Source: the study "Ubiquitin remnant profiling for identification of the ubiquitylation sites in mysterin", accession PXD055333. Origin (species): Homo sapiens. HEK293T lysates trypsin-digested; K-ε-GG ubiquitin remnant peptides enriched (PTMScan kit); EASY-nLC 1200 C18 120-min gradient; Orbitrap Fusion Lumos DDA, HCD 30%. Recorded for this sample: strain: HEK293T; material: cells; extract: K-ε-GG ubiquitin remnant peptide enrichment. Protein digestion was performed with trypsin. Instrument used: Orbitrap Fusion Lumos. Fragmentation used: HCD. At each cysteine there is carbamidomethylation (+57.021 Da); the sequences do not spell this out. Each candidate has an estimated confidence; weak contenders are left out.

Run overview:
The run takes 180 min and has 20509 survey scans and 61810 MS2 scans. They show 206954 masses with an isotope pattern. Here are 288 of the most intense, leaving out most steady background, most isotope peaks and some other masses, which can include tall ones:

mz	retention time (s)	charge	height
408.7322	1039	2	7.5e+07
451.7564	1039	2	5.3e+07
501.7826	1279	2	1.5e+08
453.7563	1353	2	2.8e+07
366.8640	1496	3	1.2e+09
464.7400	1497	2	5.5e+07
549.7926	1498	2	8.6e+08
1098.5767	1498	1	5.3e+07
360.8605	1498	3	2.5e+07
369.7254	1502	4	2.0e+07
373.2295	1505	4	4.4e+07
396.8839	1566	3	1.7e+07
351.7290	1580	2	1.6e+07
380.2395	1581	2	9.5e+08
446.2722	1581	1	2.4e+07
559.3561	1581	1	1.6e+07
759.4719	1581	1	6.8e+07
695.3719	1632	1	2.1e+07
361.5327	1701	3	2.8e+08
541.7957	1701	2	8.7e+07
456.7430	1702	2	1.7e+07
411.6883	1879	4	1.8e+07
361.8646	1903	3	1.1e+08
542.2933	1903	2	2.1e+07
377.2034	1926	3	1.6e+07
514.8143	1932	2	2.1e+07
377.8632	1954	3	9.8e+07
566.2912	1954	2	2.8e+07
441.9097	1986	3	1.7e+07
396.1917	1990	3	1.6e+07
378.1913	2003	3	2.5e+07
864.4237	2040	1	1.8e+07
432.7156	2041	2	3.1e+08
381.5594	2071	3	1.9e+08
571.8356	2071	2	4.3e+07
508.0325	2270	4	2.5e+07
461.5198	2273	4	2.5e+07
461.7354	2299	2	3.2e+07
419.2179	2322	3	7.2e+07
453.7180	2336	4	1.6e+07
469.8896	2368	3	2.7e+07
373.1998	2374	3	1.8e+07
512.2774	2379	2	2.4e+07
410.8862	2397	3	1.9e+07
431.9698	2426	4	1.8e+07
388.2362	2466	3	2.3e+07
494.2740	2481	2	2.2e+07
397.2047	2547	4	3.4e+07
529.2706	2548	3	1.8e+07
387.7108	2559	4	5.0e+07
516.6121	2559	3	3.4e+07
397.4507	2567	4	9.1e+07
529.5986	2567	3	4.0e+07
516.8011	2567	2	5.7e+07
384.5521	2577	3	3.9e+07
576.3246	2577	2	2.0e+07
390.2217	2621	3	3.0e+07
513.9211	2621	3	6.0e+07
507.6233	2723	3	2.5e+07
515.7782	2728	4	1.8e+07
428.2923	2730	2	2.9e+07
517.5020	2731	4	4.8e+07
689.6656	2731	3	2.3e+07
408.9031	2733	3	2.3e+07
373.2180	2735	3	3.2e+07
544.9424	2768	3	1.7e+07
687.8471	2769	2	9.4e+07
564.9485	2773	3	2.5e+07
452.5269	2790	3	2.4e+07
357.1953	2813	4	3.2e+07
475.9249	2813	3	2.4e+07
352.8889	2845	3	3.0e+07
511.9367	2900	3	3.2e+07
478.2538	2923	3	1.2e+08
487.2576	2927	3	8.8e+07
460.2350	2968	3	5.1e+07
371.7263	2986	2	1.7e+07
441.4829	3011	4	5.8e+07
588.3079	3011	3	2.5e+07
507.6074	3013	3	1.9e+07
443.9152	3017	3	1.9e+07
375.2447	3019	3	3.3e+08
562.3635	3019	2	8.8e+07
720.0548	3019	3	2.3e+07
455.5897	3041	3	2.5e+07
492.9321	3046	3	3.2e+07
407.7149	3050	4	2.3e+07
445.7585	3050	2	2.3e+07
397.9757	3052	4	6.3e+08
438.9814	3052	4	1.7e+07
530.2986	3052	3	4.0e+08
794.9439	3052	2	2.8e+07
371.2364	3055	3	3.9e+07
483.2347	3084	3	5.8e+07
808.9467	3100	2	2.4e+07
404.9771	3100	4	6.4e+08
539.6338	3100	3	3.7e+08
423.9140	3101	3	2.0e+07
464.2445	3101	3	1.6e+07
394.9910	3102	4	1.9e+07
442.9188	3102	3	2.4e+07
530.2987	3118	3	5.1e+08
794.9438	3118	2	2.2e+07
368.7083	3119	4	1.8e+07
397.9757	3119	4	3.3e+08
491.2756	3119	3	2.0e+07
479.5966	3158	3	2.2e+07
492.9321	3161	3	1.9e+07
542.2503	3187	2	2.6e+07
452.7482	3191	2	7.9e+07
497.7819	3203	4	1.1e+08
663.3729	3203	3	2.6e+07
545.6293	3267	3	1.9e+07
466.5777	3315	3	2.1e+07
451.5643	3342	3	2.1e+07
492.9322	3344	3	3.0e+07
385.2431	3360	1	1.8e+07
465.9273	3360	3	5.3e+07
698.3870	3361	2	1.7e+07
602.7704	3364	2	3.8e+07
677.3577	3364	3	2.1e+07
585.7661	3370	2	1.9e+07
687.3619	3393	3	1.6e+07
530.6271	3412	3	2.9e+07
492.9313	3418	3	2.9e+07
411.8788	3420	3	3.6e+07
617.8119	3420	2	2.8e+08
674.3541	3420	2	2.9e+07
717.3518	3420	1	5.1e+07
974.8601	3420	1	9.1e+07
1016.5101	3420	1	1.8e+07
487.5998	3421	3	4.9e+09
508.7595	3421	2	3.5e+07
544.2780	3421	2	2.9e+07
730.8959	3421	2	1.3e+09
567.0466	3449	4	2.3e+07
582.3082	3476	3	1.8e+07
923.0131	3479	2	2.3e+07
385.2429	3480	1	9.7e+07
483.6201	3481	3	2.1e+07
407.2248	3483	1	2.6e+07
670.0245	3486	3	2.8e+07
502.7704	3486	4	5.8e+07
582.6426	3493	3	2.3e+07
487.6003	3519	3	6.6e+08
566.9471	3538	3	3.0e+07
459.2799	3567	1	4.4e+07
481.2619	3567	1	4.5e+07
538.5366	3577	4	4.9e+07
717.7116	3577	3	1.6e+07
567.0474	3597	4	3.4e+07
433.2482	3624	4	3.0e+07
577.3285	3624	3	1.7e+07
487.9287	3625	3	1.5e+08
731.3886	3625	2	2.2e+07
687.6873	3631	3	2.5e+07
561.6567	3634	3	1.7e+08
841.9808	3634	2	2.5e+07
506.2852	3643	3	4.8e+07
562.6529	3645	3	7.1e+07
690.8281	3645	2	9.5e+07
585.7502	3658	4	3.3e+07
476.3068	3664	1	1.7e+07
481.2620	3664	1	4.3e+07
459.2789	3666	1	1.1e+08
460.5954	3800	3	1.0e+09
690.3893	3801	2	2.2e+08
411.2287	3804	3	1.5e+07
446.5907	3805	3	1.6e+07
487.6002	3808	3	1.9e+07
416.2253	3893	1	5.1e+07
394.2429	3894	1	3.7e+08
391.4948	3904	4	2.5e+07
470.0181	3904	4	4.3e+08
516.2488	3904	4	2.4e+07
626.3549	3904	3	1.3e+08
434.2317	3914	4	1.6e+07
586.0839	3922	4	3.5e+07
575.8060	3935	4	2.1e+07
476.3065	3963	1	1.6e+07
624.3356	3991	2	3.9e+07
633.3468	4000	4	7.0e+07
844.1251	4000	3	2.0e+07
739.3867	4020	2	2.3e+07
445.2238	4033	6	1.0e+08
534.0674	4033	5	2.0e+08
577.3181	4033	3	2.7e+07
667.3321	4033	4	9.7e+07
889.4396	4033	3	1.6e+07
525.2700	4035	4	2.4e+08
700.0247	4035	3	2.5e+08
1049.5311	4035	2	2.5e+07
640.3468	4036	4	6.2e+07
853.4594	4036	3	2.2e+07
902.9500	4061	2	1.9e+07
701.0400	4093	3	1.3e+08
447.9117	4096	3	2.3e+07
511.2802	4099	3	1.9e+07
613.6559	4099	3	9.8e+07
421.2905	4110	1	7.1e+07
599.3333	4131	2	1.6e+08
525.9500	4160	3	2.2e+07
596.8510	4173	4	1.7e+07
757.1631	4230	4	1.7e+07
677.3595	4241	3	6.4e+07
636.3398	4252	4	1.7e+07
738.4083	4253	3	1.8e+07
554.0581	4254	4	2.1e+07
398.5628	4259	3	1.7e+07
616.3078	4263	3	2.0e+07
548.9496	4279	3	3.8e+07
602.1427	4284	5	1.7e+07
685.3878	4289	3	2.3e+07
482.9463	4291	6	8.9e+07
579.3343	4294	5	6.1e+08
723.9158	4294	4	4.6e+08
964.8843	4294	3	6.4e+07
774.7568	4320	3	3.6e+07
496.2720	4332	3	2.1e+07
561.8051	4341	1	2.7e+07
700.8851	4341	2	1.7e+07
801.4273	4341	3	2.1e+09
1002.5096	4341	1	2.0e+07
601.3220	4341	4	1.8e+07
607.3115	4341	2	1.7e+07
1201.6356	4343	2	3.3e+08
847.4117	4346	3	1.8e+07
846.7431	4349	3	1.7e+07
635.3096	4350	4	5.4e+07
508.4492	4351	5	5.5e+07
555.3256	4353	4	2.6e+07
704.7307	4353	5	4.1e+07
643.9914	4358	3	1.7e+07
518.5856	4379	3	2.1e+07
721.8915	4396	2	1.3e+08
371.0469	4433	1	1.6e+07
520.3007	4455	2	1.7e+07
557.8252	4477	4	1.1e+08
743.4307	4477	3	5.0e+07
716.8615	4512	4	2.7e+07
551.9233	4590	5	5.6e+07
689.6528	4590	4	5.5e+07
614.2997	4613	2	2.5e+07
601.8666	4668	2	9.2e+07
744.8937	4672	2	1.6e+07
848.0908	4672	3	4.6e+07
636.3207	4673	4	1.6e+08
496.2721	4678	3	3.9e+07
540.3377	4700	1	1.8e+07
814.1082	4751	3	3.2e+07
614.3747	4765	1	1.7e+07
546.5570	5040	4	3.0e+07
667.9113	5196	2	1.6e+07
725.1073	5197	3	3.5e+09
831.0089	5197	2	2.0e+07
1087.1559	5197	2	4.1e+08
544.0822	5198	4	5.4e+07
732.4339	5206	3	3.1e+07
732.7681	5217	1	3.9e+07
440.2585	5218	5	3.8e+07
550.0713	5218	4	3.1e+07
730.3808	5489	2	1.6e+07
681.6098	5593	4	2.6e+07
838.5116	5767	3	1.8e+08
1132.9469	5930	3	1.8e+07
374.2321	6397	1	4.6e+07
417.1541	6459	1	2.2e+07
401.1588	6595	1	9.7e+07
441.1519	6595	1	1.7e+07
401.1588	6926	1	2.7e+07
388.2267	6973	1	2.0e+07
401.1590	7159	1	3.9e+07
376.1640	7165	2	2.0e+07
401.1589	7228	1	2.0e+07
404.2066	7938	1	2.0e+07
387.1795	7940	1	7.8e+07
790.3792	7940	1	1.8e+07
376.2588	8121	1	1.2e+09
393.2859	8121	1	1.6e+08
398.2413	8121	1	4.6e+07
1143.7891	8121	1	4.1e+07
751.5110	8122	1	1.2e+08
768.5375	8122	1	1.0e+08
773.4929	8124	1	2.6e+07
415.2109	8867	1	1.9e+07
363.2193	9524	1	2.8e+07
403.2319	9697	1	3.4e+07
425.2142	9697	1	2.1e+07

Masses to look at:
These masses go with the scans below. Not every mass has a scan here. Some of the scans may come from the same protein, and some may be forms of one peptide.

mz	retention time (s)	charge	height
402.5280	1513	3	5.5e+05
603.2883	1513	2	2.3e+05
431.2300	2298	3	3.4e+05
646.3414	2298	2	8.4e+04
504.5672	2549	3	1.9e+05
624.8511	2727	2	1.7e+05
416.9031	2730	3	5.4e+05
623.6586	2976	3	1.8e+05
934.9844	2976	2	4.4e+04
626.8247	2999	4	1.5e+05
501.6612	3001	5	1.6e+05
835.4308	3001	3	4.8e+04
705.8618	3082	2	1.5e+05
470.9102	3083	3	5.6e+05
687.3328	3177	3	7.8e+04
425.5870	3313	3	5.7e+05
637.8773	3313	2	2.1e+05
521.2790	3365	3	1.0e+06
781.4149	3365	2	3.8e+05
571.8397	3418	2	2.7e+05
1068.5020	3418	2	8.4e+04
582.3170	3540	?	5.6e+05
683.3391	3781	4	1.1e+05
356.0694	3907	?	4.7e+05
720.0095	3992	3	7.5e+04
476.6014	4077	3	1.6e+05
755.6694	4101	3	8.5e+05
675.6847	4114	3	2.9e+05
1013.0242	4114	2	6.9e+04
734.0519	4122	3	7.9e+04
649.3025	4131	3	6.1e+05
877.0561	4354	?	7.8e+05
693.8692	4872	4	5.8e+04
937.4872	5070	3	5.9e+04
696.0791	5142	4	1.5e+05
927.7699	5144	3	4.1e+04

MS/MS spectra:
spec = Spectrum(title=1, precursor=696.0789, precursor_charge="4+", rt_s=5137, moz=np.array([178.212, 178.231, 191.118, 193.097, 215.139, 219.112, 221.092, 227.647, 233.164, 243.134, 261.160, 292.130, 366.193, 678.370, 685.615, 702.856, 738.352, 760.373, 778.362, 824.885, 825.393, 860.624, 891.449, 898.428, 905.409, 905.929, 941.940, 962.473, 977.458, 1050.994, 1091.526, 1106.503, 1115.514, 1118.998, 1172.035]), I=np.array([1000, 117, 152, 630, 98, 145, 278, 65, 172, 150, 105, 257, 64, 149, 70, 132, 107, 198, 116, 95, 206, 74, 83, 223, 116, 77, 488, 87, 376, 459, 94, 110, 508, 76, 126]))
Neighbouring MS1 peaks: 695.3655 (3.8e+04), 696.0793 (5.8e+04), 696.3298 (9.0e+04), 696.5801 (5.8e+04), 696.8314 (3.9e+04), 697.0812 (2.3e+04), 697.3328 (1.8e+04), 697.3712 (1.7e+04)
Peak identities:
191.118	internal-AF-CO
193.097	a2
215.139	internal-IE-CO
219.112	internal-AF
221.092	b2
233.164	internal-FI-CO
243.134	internal-IE
261.160	internal-FI
292.130	b3
702.856	y11(2+)
760.373	y12(2+)
778.362	y6
824.885	y13(2+)
891.449	y7
898.428	y14(2+)
941.940	y15(2+)
962.473	y8
977.458	y16(2+)
1050.994	y17(2+)
1091.526	y9
1106.503	y18-H2O(2+)
1115.514	y18(2+)
Match: GYAFIEFASFEDAK[GG]EALNSCNKR, near certain, 98%
From: Nucleolin (NCL, P19338)

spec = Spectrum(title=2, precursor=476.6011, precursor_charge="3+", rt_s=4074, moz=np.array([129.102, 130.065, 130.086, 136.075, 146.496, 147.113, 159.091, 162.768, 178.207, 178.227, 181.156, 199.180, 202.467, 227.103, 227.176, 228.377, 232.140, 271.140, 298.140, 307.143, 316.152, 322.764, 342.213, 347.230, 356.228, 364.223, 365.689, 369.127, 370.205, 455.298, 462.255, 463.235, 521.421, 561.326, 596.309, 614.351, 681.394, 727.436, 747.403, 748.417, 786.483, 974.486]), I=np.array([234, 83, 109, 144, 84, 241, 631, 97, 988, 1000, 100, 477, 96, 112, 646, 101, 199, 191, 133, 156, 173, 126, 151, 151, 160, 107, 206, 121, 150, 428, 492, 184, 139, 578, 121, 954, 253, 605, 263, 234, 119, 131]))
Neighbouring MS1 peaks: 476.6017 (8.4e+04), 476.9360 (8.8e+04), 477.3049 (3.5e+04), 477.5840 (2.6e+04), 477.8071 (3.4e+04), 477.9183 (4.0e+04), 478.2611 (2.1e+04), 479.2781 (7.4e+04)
Peak identities:
129.102	y1-H2O
130.086	y1-NH3
147.113	y1
159.091	Imm-W
298.140	internal-VDT-H2O
316.152	internal-VDT
347.230	y3
356.228	b2
365.689	y6-NH3(2+)
455.298	b3
462.255	y4
561.326	y5
681.394	b5
747.403	y6
Match: LK[GG]VPEWVDTVK, near certain, 99%
From: Small ribosomal subunit protein eS19 (RPS19, P39019)

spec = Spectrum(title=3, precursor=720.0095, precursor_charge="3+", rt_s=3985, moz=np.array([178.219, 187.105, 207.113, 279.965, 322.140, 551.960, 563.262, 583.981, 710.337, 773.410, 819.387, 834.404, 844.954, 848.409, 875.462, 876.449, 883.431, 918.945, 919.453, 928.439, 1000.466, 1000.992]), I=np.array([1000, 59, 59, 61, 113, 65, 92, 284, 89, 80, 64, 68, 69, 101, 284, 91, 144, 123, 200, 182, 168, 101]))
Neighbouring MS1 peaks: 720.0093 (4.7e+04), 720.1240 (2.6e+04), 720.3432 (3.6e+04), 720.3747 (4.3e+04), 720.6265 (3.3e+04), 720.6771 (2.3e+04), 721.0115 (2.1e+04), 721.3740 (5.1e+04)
Peak identities:
322.140	b3
563.262	y4
710.337	y5
883.431	y14(2+)
918.945	y15(2+)
919.453	y15(2+) isotope
928.439	y7
1000.466	y16(2+)
Match: SAYAASK[GG]HATQAFFDCLR, very likely, 90%
From: Dehydrogenase/reductase SDR family member 7B (DHRS7B, Q6IAN0)

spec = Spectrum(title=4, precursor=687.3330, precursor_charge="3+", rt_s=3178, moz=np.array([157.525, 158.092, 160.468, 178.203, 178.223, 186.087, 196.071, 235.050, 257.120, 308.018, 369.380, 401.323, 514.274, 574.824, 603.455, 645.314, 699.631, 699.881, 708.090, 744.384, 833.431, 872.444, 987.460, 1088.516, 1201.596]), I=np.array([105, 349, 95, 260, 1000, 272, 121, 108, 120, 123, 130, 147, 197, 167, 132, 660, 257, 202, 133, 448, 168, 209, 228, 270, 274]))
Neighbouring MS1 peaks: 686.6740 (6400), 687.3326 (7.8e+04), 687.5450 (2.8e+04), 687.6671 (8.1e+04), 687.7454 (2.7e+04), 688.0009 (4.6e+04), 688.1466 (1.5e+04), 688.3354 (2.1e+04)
Peak identities:
158.092	a2
186.087	b2
514.274	y4
645.314	y5
744.384	y6
872.444	y7
987.460	y8
1088.516	y9
1201.596	y10
Match: NASNTEK[GG]LTDQVMQNPR, near certain, 99%
From: Nucleosome assembly protein 1-like 4 (NAP1L4, Q99733)

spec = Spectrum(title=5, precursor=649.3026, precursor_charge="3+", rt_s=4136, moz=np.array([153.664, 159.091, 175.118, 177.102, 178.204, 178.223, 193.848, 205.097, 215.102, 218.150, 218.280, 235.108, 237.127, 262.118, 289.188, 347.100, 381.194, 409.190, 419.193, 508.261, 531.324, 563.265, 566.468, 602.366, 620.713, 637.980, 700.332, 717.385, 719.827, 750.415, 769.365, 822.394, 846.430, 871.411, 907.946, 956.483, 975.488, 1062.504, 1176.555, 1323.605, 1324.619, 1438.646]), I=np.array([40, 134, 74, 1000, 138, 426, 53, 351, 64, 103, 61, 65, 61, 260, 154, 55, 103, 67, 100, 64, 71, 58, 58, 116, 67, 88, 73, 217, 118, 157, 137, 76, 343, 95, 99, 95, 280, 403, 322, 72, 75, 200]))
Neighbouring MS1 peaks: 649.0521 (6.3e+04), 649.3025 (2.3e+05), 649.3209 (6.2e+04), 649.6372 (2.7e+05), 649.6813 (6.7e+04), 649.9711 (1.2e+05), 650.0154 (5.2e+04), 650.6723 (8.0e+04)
Peak identities:
177.102	a2
205.097	b2
215.102	internal-VD
218.150	y2
262.118	b3
289.188	y3
381.194	a4
409.190	b4
419.193	internal-GFVD
508.261	b5
531.324	y4
602.366	y5
717.385	y6
719.827	y12(2+)
769.365	y13(2+)
846.430	y7
871.411	y15(2+)
975.488	y8
1062.504	y9
1176.555	y10
1323.605	y11
1324.619	y11 isotope
1438.646	y12
Match: GFGFVDFNSEEDAK[GG]AAK, near certain, 99%
From: Nucleolin (NCL, P19338)

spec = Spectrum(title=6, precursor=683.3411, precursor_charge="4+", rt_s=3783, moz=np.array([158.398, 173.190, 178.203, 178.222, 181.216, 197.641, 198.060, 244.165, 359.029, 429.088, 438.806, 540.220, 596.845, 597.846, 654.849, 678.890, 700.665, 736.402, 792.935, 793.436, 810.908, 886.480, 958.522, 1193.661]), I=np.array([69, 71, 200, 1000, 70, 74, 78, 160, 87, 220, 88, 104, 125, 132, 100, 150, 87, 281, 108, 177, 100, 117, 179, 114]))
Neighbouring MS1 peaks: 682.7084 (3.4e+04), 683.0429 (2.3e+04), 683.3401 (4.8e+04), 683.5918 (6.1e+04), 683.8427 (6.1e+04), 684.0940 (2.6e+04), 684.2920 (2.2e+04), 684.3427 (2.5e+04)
Peak identities:
244.165	y2
678.890	y12(2+)
736.402	y13(2+)
792.935	y14(2+)
793.436	y14(2+) isotope
958.522	y8
Match: AAK[GG]EAMEDGEIDGNKVTLDWAKPK, toss-up, 60%
From: Nucleolin (NCL, P19338), if the peptide is right

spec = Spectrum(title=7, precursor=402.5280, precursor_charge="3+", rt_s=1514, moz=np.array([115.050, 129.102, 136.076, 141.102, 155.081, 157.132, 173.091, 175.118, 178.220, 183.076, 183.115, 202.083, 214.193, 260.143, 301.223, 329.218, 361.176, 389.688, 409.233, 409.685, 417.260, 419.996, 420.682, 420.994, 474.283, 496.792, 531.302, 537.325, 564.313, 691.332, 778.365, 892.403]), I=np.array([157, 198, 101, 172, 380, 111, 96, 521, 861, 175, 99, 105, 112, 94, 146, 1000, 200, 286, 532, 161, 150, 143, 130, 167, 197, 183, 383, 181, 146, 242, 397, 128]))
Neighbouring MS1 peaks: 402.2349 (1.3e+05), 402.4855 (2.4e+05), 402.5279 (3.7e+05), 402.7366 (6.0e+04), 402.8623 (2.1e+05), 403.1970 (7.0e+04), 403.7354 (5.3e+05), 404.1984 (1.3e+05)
Peak identities:
173.091	a2
175.118	y1
183.076	b2-H2O
389.688	y5(2+)
417.260	y2
531.302	y3
691.332	y4
778.365	y5
892.403	y6
Match: EALNSCNK[GG]R, near certain, 99%
From: Nucleolin (NCL, P19338)

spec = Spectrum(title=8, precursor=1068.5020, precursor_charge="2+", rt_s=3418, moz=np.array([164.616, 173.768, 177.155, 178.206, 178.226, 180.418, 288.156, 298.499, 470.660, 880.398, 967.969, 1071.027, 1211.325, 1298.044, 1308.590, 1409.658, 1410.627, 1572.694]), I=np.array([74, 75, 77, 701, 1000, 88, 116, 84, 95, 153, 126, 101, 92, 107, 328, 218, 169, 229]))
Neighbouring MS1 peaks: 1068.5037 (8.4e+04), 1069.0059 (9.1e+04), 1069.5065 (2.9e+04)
Peak identities:
288.156	b3
880.398	y7
1308.590	y10
1409.658	y11
1572.694	y12
Match: SISLYYTGEK[GG]GQNQDYR, very likely, 90%
From: Nucleolin (NCL, P19338)

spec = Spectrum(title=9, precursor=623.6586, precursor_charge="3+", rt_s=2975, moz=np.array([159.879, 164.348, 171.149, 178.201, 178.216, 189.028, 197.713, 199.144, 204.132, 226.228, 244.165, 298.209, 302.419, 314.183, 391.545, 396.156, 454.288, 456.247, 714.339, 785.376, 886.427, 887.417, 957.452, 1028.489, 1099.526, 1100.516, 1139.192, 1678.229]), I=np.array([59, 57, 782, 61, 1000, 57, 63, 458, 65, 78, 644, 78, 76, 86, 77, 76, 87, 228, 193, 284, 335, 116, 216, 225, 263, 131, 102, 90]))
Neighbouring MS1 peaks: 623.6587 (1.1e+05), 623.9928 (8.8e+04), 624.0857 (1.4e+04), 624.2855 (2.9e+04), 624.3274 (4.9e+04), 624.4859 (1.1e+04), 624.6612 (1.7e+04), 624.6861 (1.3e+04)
Peak identities:
171.149	a2
199.144	b2
244.165	y2
298.209	b3
314.183	internal-K[GG]A
456.247	y4
714.339	y6
785.376	y7
886.427	y8
957.452	y9
1028.489	y10
1099.526	y11
Match: VVVTEK[GG]AAATAEEPDPK, near certain, 99%
From: Nucleosome assembly protein 1-like 4 (NAP1L4, Q99733)

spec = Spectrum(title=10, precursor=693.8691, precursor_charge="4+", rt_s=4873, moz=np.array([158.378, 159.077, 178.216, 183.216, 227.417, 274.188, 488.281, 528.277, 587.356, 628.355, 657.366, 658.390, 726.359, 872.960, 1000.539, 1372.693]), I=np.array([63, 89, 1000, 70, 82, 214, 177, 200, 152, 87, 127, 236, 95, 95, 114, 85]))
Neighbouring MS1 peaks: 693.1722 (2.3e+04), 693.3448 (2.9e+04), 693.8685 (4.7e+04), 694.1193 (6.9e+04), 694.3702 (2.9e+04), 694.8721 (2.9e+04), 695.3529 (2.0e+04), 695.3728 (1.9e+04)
Peak identities:
159.077	b2
274.188	y2
488.281	y4
587.356	y5
657.366	y11(2+)
658.390	y6
872.960	y15-NH3(2+)
1000.539	y9
Match: SAPELK[GG]TGISDVFAK[GG]NDLAVVDVR, long shot, 35%
From: Nucleolin (NCL, P19338), if the peptide is right

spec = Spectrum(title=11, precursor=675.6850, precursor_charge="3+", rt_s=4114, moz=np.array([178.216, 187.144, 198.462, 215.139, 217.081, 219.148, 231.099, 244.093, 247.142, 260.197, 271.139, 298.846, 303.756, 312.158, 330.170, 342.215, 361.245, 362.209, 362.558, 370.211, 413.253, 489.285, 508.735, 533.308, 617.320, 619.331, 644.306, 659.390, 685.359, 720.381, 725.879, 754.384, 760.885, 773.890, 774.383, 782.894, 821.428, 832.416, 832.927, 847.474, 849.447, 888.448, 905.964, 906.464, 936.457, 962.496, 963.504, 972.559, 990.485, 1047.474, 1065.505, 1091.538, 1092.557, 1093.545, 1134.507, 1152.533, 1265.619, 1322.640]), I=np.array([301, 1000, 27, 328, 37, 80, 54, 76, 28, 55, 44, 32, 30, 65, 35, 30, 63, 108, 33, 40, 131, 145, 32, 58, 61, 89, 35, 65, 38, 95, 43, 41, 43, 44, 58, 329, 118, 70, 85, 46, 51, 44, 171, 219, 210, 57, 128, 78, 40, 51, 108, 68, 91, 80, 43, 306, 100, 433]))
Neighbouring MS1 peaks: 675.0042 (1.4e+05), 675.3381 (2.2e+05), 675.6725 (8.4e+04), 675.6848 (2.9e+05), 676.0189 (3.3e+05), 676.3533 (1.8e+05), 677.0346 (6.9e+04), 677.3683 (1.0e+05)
Peak identities:
187.144	a2
215.139	b2
231.099	internal-TE
260.197	y2
312.158	internal-LSE-H2O
330.170	internal-LSE
342.215	internal-VK[GG]
361.245	y3
362.209	b3
413.253	internal-K[GG]GL
489.285	internal-FVK[GG]
619.331	y5
720.381	y6
773.890	y13-H2O(2+)
774.383	y13-NH3(2+)
782.894	y13(2+)
821.428	y7
832.416	y14(2+)
905.964	y15(2+)
906.464	y15(2+) isotope
936.457	y8
962.496	y16(2+)
1065.505	y9
1134.507	y10-H2O
1152.533	y10
1265.619	y11
1322.640	y12
Match: TLFVK[GG]GLSEDTTEETLK, near certain, 99%
From: Nucleolin (NCL, P19338)

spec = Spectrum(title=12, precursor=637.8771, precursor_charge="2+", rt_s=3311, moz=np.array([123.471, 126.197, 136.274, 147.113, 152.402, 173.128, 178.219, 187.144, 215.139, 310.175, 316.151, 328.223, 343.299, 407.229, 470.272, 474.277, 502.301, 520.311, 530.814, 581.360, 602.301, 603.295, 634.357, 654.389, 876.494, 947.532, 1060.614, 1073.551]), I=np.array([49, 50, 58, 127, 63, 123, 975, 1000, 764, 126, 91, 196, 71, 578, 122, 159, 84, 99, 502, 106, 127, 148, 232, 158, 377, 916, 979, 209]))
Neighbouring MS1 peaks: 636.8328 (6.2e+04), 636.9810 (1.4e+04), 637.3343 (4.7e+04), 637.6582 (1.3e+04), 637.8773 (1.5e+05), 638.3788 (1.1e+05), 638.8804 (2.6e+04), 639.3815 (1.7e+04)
Peak identities:
147.113	y1
187.144	a2
215.139	b2
310.175	y2
328.223	b3
407.229	y3
470.272	internal-K[GG]NL
502.301	y4-H2O
520.311	y4
530.814	y8(2+)
634.357	y5
876.494	y6
947.532	y7
1060.614	y8
Match: TLLAK[GG]NLPYK, near certain, 99%
From: Nucleolin (NCL, P19338)

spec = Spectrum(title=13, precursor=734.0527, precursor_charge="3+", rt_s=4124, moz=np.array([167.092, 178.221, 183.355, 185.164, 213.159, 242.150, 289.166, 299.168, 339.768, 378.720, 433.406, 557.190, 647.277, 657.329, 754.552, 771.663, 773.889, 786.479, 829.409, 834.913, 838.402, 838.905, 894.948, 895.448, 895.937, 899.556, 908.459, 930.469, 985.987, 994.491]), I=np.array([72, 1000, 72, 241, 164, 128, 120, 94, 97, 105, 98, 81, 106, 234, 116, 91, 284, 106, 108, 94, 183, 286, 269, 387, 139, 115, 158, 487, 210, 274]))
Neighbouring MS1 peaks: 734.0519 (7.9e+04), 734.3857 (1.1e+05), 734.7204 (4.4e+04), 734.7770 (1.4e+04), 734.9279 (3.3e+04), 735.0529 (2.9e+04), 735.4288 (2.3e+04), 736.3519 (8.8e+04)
Peak identities:
185.164	a2
213.159	b2
242.150	internal-LQ
289.166	y3
647.277	y6
773.889	y13(2+)
829.409	y14-H2O(2+)
838.402	y14(2+)
838.905	y14(2+) isotope
894.948	y15(2+)
895.448	y15(2+) isotope
930.469	y16(2+)
985.987	y17-NH3(2+)
994.491	y17(2+)
Match: VLQALEGLK[GG]MVEKDQDGGR, toss-up, 50%; else VLQALEGLKMVEK[GG]DQDGGR, long shot, 35%
The site of the modification is ambiguous.
From: Small ribosomal subunit protein eS19 (RPS19, P39019)

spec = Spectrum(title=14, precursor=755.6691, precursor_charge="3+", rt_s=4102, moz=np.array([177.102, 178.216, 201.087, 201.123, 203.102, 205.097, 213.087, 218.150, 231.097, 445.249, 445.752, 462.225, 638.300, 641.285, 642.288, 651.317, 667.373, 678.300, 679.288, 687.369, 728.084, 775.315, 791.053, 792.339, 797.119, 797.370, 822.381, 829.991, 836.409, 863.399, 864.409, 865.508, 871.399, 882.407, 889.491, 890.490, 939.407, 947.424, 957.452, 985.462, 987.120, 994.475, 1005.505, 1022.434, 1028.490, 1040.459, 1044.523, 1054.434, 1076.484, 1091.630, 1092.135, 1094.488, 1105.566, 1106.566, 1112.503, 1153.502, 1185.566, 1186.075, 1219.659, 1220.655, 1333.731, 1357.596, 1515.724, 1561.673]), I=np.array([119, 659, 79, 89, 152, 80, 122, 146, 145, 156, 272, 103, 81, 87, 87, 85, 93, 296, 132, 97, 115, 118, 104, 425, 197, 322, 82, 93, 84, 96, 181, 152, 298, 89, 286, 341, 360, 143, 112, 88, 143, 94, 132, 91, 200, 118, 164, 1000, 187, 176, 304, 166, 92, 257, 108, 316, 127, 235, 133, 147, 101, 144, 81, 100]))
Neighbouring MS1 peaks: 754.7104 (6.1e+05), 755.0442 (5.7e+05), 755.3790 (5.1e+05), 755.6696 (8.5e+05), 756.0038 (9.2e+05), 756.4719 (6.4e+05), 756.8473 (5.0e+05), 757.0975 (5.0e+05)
Peak identities:
201.123	y2-NH3
203.102	a2
213.087	b2-H2O
218.150	y2
231.097	b2
462.225	y4
678.300	y6
775.315	y7-NH3
792.339	y7
939.407	y8
947.424	b9-H2O
1054.434	y9
1094.488	b10-H2O
1112.503	b10
1153.502	y10
1357.596	y12
1561.673	y14
Match: ETGSSK[GG]GFGFVDFNSEEDAK, near certain, 99%
From: Nucleolin (NCL, P19338)

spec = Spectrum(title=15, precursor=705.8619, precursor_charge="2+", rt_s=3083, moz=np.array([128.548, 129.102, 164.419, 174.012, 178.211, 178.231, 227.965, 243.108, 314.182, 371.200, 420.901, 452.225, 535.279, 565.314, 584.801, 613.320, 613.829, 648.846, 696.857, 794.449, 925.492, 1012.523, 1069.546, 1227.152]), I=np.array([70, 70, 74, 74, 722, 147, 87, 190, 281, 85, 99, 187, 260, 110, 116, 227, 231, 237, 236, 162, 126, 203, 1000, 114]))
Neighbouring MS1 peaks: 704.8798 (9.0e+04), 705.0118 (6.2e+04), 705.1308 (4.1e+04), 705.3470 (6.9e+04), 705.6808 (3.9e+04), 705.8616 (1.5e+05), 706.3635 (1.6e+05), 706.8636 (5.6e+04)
Peak identities:
243.108	b4
452.225	y4
535.279	y10(2+)
565.314	y5
613.320	y12(2+)
696.857	prec-H2O(2+)
794.449	y7
925.492	y8
1012.523	y9
1069.546	y10
Match: GGAGVGSMTKIYGGR, near certain, 99%
From: Small ribosomal subunit protein eS19 (RPS19, P39019)

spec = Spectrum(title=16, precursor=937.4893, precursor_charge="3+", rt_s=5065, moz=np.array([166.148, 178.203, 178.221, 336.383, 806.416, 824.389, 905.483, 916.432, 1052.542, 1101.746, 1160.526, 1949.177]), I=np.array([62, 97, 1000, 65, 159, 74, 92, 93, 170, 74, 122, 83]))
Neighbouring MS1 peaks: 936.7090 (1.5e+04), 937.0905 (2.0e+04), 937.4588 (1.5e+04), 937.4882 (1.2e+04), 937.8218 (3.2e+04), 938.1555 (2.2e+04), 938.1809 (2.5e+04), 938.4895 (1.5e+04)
Peak identities:
806.416	y7
905.483	y8
1052.542	y9
Match: KQK[GG]VEGTEPTTAFNLFVGNLNFNK, long shot, 30%; else K[GG]QKVEGTEPTTAFNLFVGNLNFNK, long shot, 30%
The site of the modification is ambiguous.
From: Nucleolin (NCL, P19338), if the peptide is right

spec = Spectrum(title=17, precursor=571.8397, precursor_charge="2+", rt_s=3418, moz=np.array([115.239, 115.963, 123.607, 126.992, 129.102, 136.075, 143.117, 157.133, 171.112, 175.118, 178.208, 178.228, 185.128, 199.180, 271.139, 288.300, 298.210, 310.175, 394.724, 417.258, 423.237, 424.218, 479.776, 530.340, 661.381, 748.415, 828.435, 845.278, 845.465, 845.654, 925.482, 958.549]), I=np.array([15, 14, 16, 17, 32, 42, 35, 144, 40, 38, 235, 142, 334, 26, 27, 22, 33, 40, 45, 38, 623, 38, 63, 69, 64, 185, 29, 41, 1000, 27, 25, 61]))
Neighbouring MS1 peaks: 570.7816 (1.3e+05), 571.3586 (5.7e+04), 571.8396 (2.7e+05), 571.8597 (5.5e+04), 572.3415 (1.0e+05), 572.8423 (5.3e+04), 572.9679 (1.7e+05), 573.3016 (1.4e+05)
Peak identities:
157.133	a2
175.118	y1
185.128	b2
298.210	b3
417.258	y2
423.237	y6(2+)
479.776	y7(2+)
530.340	y3
661.381	y4
748.415	y5
828.435	y6-NH3
845.465	y6
958.549	y7
Match: ALLPSMIK[GG]R, near certain, 99%
From: Dehydrogenase/reductase SDR family member 7B (DHRS7B, Q6IAN0)

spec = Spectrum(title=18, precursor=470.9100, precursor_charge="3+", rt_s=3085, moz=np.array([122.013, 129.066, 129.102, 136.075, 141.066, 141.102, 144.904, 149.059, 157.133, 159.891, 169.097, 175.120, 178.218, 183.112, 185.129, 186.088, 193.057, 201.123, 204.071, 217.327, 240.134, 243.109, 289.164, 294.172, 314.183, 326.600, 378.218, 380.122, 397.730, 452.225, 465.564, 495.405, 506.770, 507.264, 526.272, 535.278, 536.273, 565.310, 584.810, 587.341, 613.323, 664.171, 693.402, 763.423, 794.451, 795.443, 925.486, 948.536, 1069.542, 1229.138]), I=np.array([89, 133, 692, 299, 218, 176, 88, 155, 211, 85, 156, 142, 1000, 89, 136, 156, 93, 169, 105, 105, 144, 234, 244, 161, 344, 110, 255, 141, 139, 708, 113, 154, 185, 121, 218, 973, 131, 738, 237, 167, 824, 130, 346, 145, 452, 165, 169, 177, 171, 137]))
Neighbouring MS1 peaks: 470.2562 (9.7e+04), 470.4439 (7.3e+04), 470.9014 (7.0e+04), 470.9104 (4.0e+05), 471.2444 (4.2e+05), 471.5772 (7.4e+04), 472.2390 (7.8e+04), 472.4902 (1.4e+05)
The same neutral mass as scan 15, at another charge and at about the same time. Shared peaks include scan 15's b4, y4, y5, y7, y8, y10, y10(2+) and y12(2+).
Peak identities:
129.066	internal-GA
136.075	Imm-Y
175.120	y1
186.088	b3
243.109	b4
289.164	y3
397.730	y7(2+)
452.225	y4
506.770	y9(2+)
526.272	y10-H2O(2+)
535.278	y10(2+)
565.310	y5
584.810	y11(2+)
613.323	y12(2+)
693.402	y6
794.451	y7
925.486	y8
1069.542	y10
Match: GGAGVGSMTKIYGGR, near certain, 99%
From: Small ribosomal subunit protein eS19 (RPS19, P39019)

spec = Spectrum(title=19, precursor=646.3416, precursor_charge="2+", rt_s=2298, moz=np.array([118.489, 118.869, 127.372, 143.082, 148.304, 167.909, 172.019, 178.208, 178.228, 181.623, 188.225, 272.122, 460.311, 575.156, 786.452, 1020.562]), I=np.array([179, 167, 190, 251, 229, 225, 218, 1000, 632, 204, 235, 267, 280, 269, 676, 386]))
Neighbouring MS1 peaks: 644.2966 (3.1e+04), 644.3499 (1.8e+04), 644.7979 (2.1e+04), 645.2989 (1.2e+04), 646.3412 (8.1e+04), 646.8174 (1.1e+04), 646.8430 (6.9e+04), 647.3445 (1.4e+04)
Peak identities:
143.082	b2
272.122	b3
786.452	y5
1020.562	y7
Match: AAEAYQK[GG]QLR, very likely, 90%
From: Tonsoku-like protein (TONSL, Q96HA7)

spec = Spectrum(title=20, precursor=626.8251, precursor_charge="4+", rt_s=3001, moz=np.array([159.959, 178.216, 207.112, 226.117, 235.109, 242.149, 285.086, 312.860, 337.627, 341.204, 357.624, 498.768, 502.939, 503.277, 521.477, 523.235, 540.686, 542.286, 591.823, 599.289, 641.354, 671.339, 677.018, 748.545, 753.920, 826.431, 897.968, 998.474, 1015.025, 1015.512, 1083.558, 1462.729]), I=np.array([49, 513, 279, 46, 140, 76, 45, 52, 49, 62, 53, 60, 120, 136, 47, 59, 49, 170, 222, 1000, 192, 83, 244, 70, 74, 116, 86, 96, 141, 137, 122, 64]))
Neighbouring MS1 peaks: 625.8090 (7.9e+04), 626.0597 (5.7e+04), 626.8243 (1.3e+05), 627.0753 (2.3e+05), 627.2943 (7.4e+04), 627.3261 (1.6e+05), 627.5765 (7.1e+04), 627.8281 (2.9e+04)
Peak identities:
207.112	a2
226.117	internal-QP
235.109	b2
242.149	internal-LQ
498.768	y8(2+)
502.939	y13(3+)
503.277	y13(3+) isotope
542.286	y9(2+)
591.823	y10(2+)
641.354	y11(2+)
677.018	y18(3+)
753.920	y13(2+)
826.431	y6
897.968	y16(2+)
998.474	b9
1015.025	y18(2+)
1083.558	y9
Match: SFLQPHSSNPQVVSAVSHQGK[GG]R, very likely, 90%
From: DNA polymerase eta (POLH, Q9Y253)

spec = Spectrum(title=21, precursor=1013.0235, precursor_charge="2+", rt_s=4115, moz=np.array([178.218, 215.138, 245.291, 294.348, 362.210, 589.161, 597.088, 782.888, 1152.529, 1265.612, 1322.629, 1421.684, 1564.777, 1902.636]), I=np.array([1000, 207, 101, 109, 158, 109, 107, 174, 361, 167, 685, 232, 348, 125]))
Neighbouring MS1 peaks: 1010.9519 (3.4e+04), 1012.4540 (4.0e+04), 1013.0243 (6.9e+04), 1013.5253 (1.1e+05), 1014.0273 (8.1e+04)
The same neutral mass as scan 11, at another charge and at about the same time. The peaks in common include that scan's b2, b3, y10, y11, y12 and y13(2+).
Peak identities:
215.138	b2
362.210	b3
782.888	y13(2+)
1152.529	y10
1265.612	y11
1322.629	y12
1564.777	y13
Match: TLFVK[GG]GLSEDTTEETLK, very likely, 90%
From: Nucleolin (NCL, P19338)

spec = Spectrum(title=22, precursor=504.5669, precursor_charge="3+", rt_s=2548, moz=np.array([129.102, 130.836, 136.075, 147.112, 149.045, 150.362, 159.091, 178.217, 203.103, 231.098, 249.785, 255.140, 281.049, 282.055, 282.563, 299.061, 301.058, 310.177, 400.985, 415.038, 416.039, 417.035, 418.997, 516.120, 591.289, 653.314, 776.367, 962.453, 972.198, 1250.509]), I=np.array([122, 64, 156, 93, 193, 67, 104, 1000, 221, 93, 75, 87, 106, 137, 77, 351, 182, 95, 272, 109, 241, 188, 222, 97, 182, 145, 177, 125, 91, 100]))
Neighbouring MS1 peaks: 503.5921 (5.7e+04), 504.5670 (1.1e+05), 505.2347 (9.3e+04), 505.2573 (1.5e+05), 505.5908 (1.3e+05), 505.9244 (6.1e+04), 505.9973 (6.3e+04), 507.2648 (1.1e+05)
Peak identities:
129.102	y1-H2O
147.112	y1
203.103	y3(2+)
231.098	b2
653.314	y5
Match: TEADAEK[GG]TFEEK, very likely, 90%
From: Nucleolin (NCL, P19338)

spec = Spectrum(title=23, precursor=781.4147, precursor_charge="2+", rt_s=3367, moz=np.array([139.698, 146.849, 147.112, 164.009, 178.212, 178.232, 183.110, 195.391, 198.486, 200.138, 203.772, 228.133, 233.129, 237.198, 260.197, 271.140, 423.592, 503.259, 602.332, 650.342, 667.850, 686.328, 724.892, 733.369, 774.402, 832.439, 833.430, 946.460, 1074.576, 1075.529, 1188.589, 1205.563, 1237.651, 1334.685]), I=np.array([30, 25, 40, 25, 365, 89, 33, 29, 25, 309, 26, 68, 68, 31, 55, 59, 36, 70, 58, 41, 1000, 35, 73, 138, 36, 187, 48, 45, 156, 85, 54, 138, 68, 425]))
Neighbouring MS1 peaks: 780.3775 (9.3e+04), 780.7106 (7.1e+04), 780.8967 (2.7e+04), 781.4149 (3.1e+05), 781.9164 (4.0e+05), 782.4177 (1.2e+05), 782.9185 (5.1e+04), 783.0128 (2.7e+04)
Peak identities:
147.112	y1
200.138	a2
228.133	b2
260.197	y2
503.259	internal-PYK[GG]
602.332	internal-PYK[GG]V
667.850	y10(2+)
733.369	y6
832.439	y7
1074.576	y8
1237.651	y9
1334.685	y10
Match: NLPYK[GG]VTQDELK, near certain, 99%
From: Nucleolin (NCL, P19338)

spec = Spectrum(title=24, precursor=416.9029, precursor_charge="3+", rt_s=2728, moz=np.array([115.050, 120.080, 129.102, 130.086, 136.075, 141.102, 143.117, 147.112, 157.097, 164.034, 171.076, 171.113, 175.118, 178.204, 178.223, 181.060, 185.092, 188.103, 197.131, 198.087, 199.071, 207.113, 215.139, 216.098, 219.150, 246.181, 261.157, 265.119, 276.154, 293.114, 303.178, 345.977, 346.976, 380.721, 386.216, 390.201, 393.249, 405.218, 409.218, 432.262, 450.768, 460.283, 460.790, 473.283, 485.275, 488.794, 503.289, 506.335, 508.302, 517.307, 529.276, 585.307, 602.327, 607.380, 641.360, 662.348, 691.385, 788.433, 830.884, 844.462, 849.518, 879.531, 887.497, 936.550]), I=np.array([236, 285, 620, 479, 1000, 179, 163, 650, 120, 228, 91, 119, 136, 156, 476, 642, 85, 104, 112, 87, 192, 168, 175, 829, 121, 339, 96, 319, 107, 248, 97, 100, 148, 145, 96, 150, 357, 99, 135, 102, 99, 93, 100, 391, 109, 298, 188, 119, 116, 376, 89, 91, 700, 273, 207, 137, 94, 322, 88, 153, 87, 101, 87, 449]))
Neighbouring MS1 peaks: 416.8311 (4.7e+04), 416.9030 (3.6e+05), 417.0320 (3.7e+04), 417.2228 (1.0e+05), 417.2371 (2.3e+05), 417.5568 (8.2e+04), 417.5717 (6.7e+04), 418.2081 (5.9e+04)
Peak identities:
120.080	Imm-F
129.102	y1-H2O
130.086	y1-NH3
147.112	y1
188.103	a2
197.131	y3(2+)
198.087	b2-H2O
199.071	b2-NH3
216.098	b2
246.181	y2
393.249	y3
506.335	y4
508.302	y8-H2O(2+)
517.307	y8(2+)
607.380	y5
641.360	internal-PSK[GG]TL
788.433	internal-PSK[GG]TLF
849.518	y6
936.550	y7
Match: SQPSK[GG]TLFVK, near certain, 99%
From: Nucleolin (NCL, P19338)

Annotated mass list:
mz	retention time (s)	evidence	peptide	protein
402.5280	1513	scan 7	EALNSCNK[GG]R	NCL
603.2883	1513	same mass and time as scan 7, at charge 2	EALNSCNK[GG]R	NCL
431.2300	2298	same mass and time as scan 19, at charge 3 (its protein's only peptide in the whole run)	AAEAYQK[GG]QLR	TONSL (rests on one peptide)
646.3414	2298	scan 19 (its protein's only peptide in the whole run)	AAEAYQK[GG]QLR	TONSL (rests on one peptide)
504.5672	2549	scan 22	TEADAEK[GG]TFEEK	NCL
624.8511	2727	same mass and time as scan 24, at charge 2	SQPSK[GG]TLFVK	NCL
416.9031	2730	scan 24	SQPSK[GG]TLFVK	NCL
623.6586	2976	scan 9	VVVTEK[GG]AAATAEEPDPK	NAP1L4
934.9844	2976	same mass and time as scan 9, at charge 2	VVVTEK[GG]AAATAEEPDPK	NAP1L4
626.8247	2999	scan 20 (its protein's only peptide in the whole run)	SFLQPHSSNPQVVSAVSHQGK[GG]R	POLH (rests on one peptide)
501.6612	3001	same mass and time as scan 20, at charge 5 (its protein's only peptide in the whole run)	SFLQPHSSNPQVVSAVSHQGK[GG]R	POLH (rests on one peptide)
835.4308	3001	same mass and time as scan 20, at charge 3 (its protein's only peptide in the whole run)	SFLQPHSSNPQVVSAVSHQGK[GG]R	POLH (rests on one peptide)
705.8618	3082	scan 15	GGAGVGSMTKIYGGR	RPS19
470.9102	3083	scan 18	GGAGVGSMTKIYGGR	RPS19
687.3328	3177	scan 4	NASNTEK[GG]LTDQVMQNPR	NAP1L4
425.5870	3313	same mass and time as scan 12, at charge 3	TLLAK[GG]NLPYK	NCL
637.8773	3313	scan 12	TLLAK[GG]NLPYK	NCL
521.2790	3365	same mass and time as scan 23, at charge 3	NLPYK[GG]VTQDELK	NCL
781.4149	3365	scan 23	NLPYK[GG]VTQDELK	NCL
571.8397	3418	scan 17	ALLPSMIK[GG]R	DHRS7B
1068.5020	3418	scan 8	SISLYYTGEK[GG]GQNQDYR	NCL
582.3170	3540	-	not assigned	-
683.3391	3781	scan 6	AAK[GG]EAMEDGEIDGNKVTLDWAKPK (uncertain)	NCL, if the peptide is right
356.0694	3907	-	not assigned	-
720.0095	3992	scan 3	SAYAASK[GG]HATQAFFDCLR	DHRS7B
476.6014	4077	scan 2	LK[GG]VPEWVDTVK	RPS19
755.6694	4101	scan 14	ETGSSK[GG]GFGFVDFNSEEDAK	NCL
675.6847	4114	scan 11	TLFVK[GG]GLSEDTTEETLK	NCL
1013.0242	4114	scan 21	TLFVK[GG]GLSEDTTEETLK	NCL
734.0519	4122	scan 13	VLQALEGLK[GG]MVEKDQDGGR (site uncertain)	RPS19
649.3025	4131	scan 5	GFGFVDFNSEEDAK[GG]AAK	NCL
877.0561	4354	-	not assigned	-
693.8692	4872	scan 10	SAPELK[GG]TGISDVFAK[GG]NDLAVVDVR (only a guess)	NCL, if the peptide is right
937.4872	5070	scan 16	KQK[GG]VEGTEPTTAFNLFVGNLNFNK (only a guess)	NCL, if the peptide is right
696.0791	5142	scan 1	GYAFIEFASFEDAK[GG]EALNSCNKR	NCL
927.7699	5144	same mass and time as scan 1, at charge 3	GYAFIEFASFEDAK[GG]EALNSCNKR	NCL

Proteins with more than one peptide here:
- Scans 1, 5, 7, 8, 11, 12, 14, 21, 22, 23 and 24: 10 peptides of Nucleolin (NCL, P19338). These scans cover residues 394-410, 438-449, 458-474, 524-546, 568-589 and 605-627 of its 710 residues. Scans 6, 10 and 16 may belong here too.
- Scans 2, 13, 15 and 18: 3 peptides of Small ribosomal subunit protein eS19 (RPS19, P39019). These scans cover residues 28-38, 68-82 and 103-121 of its 145 residues.
- Scans 3 and 17: 2 peptides of Dehydrogenase/reductase SDR family member 7B (DHRS7B, Q6IAN0). These scans cover residues 176-184 and 205-222 of its 325 residues.
- Scans 4 and 9: 2 peptides of Nucleosome assembly protein 1-like 4 (NAP1L4, Q99733). These scans cover residues 20-36 and 141-157 of its 375 residues.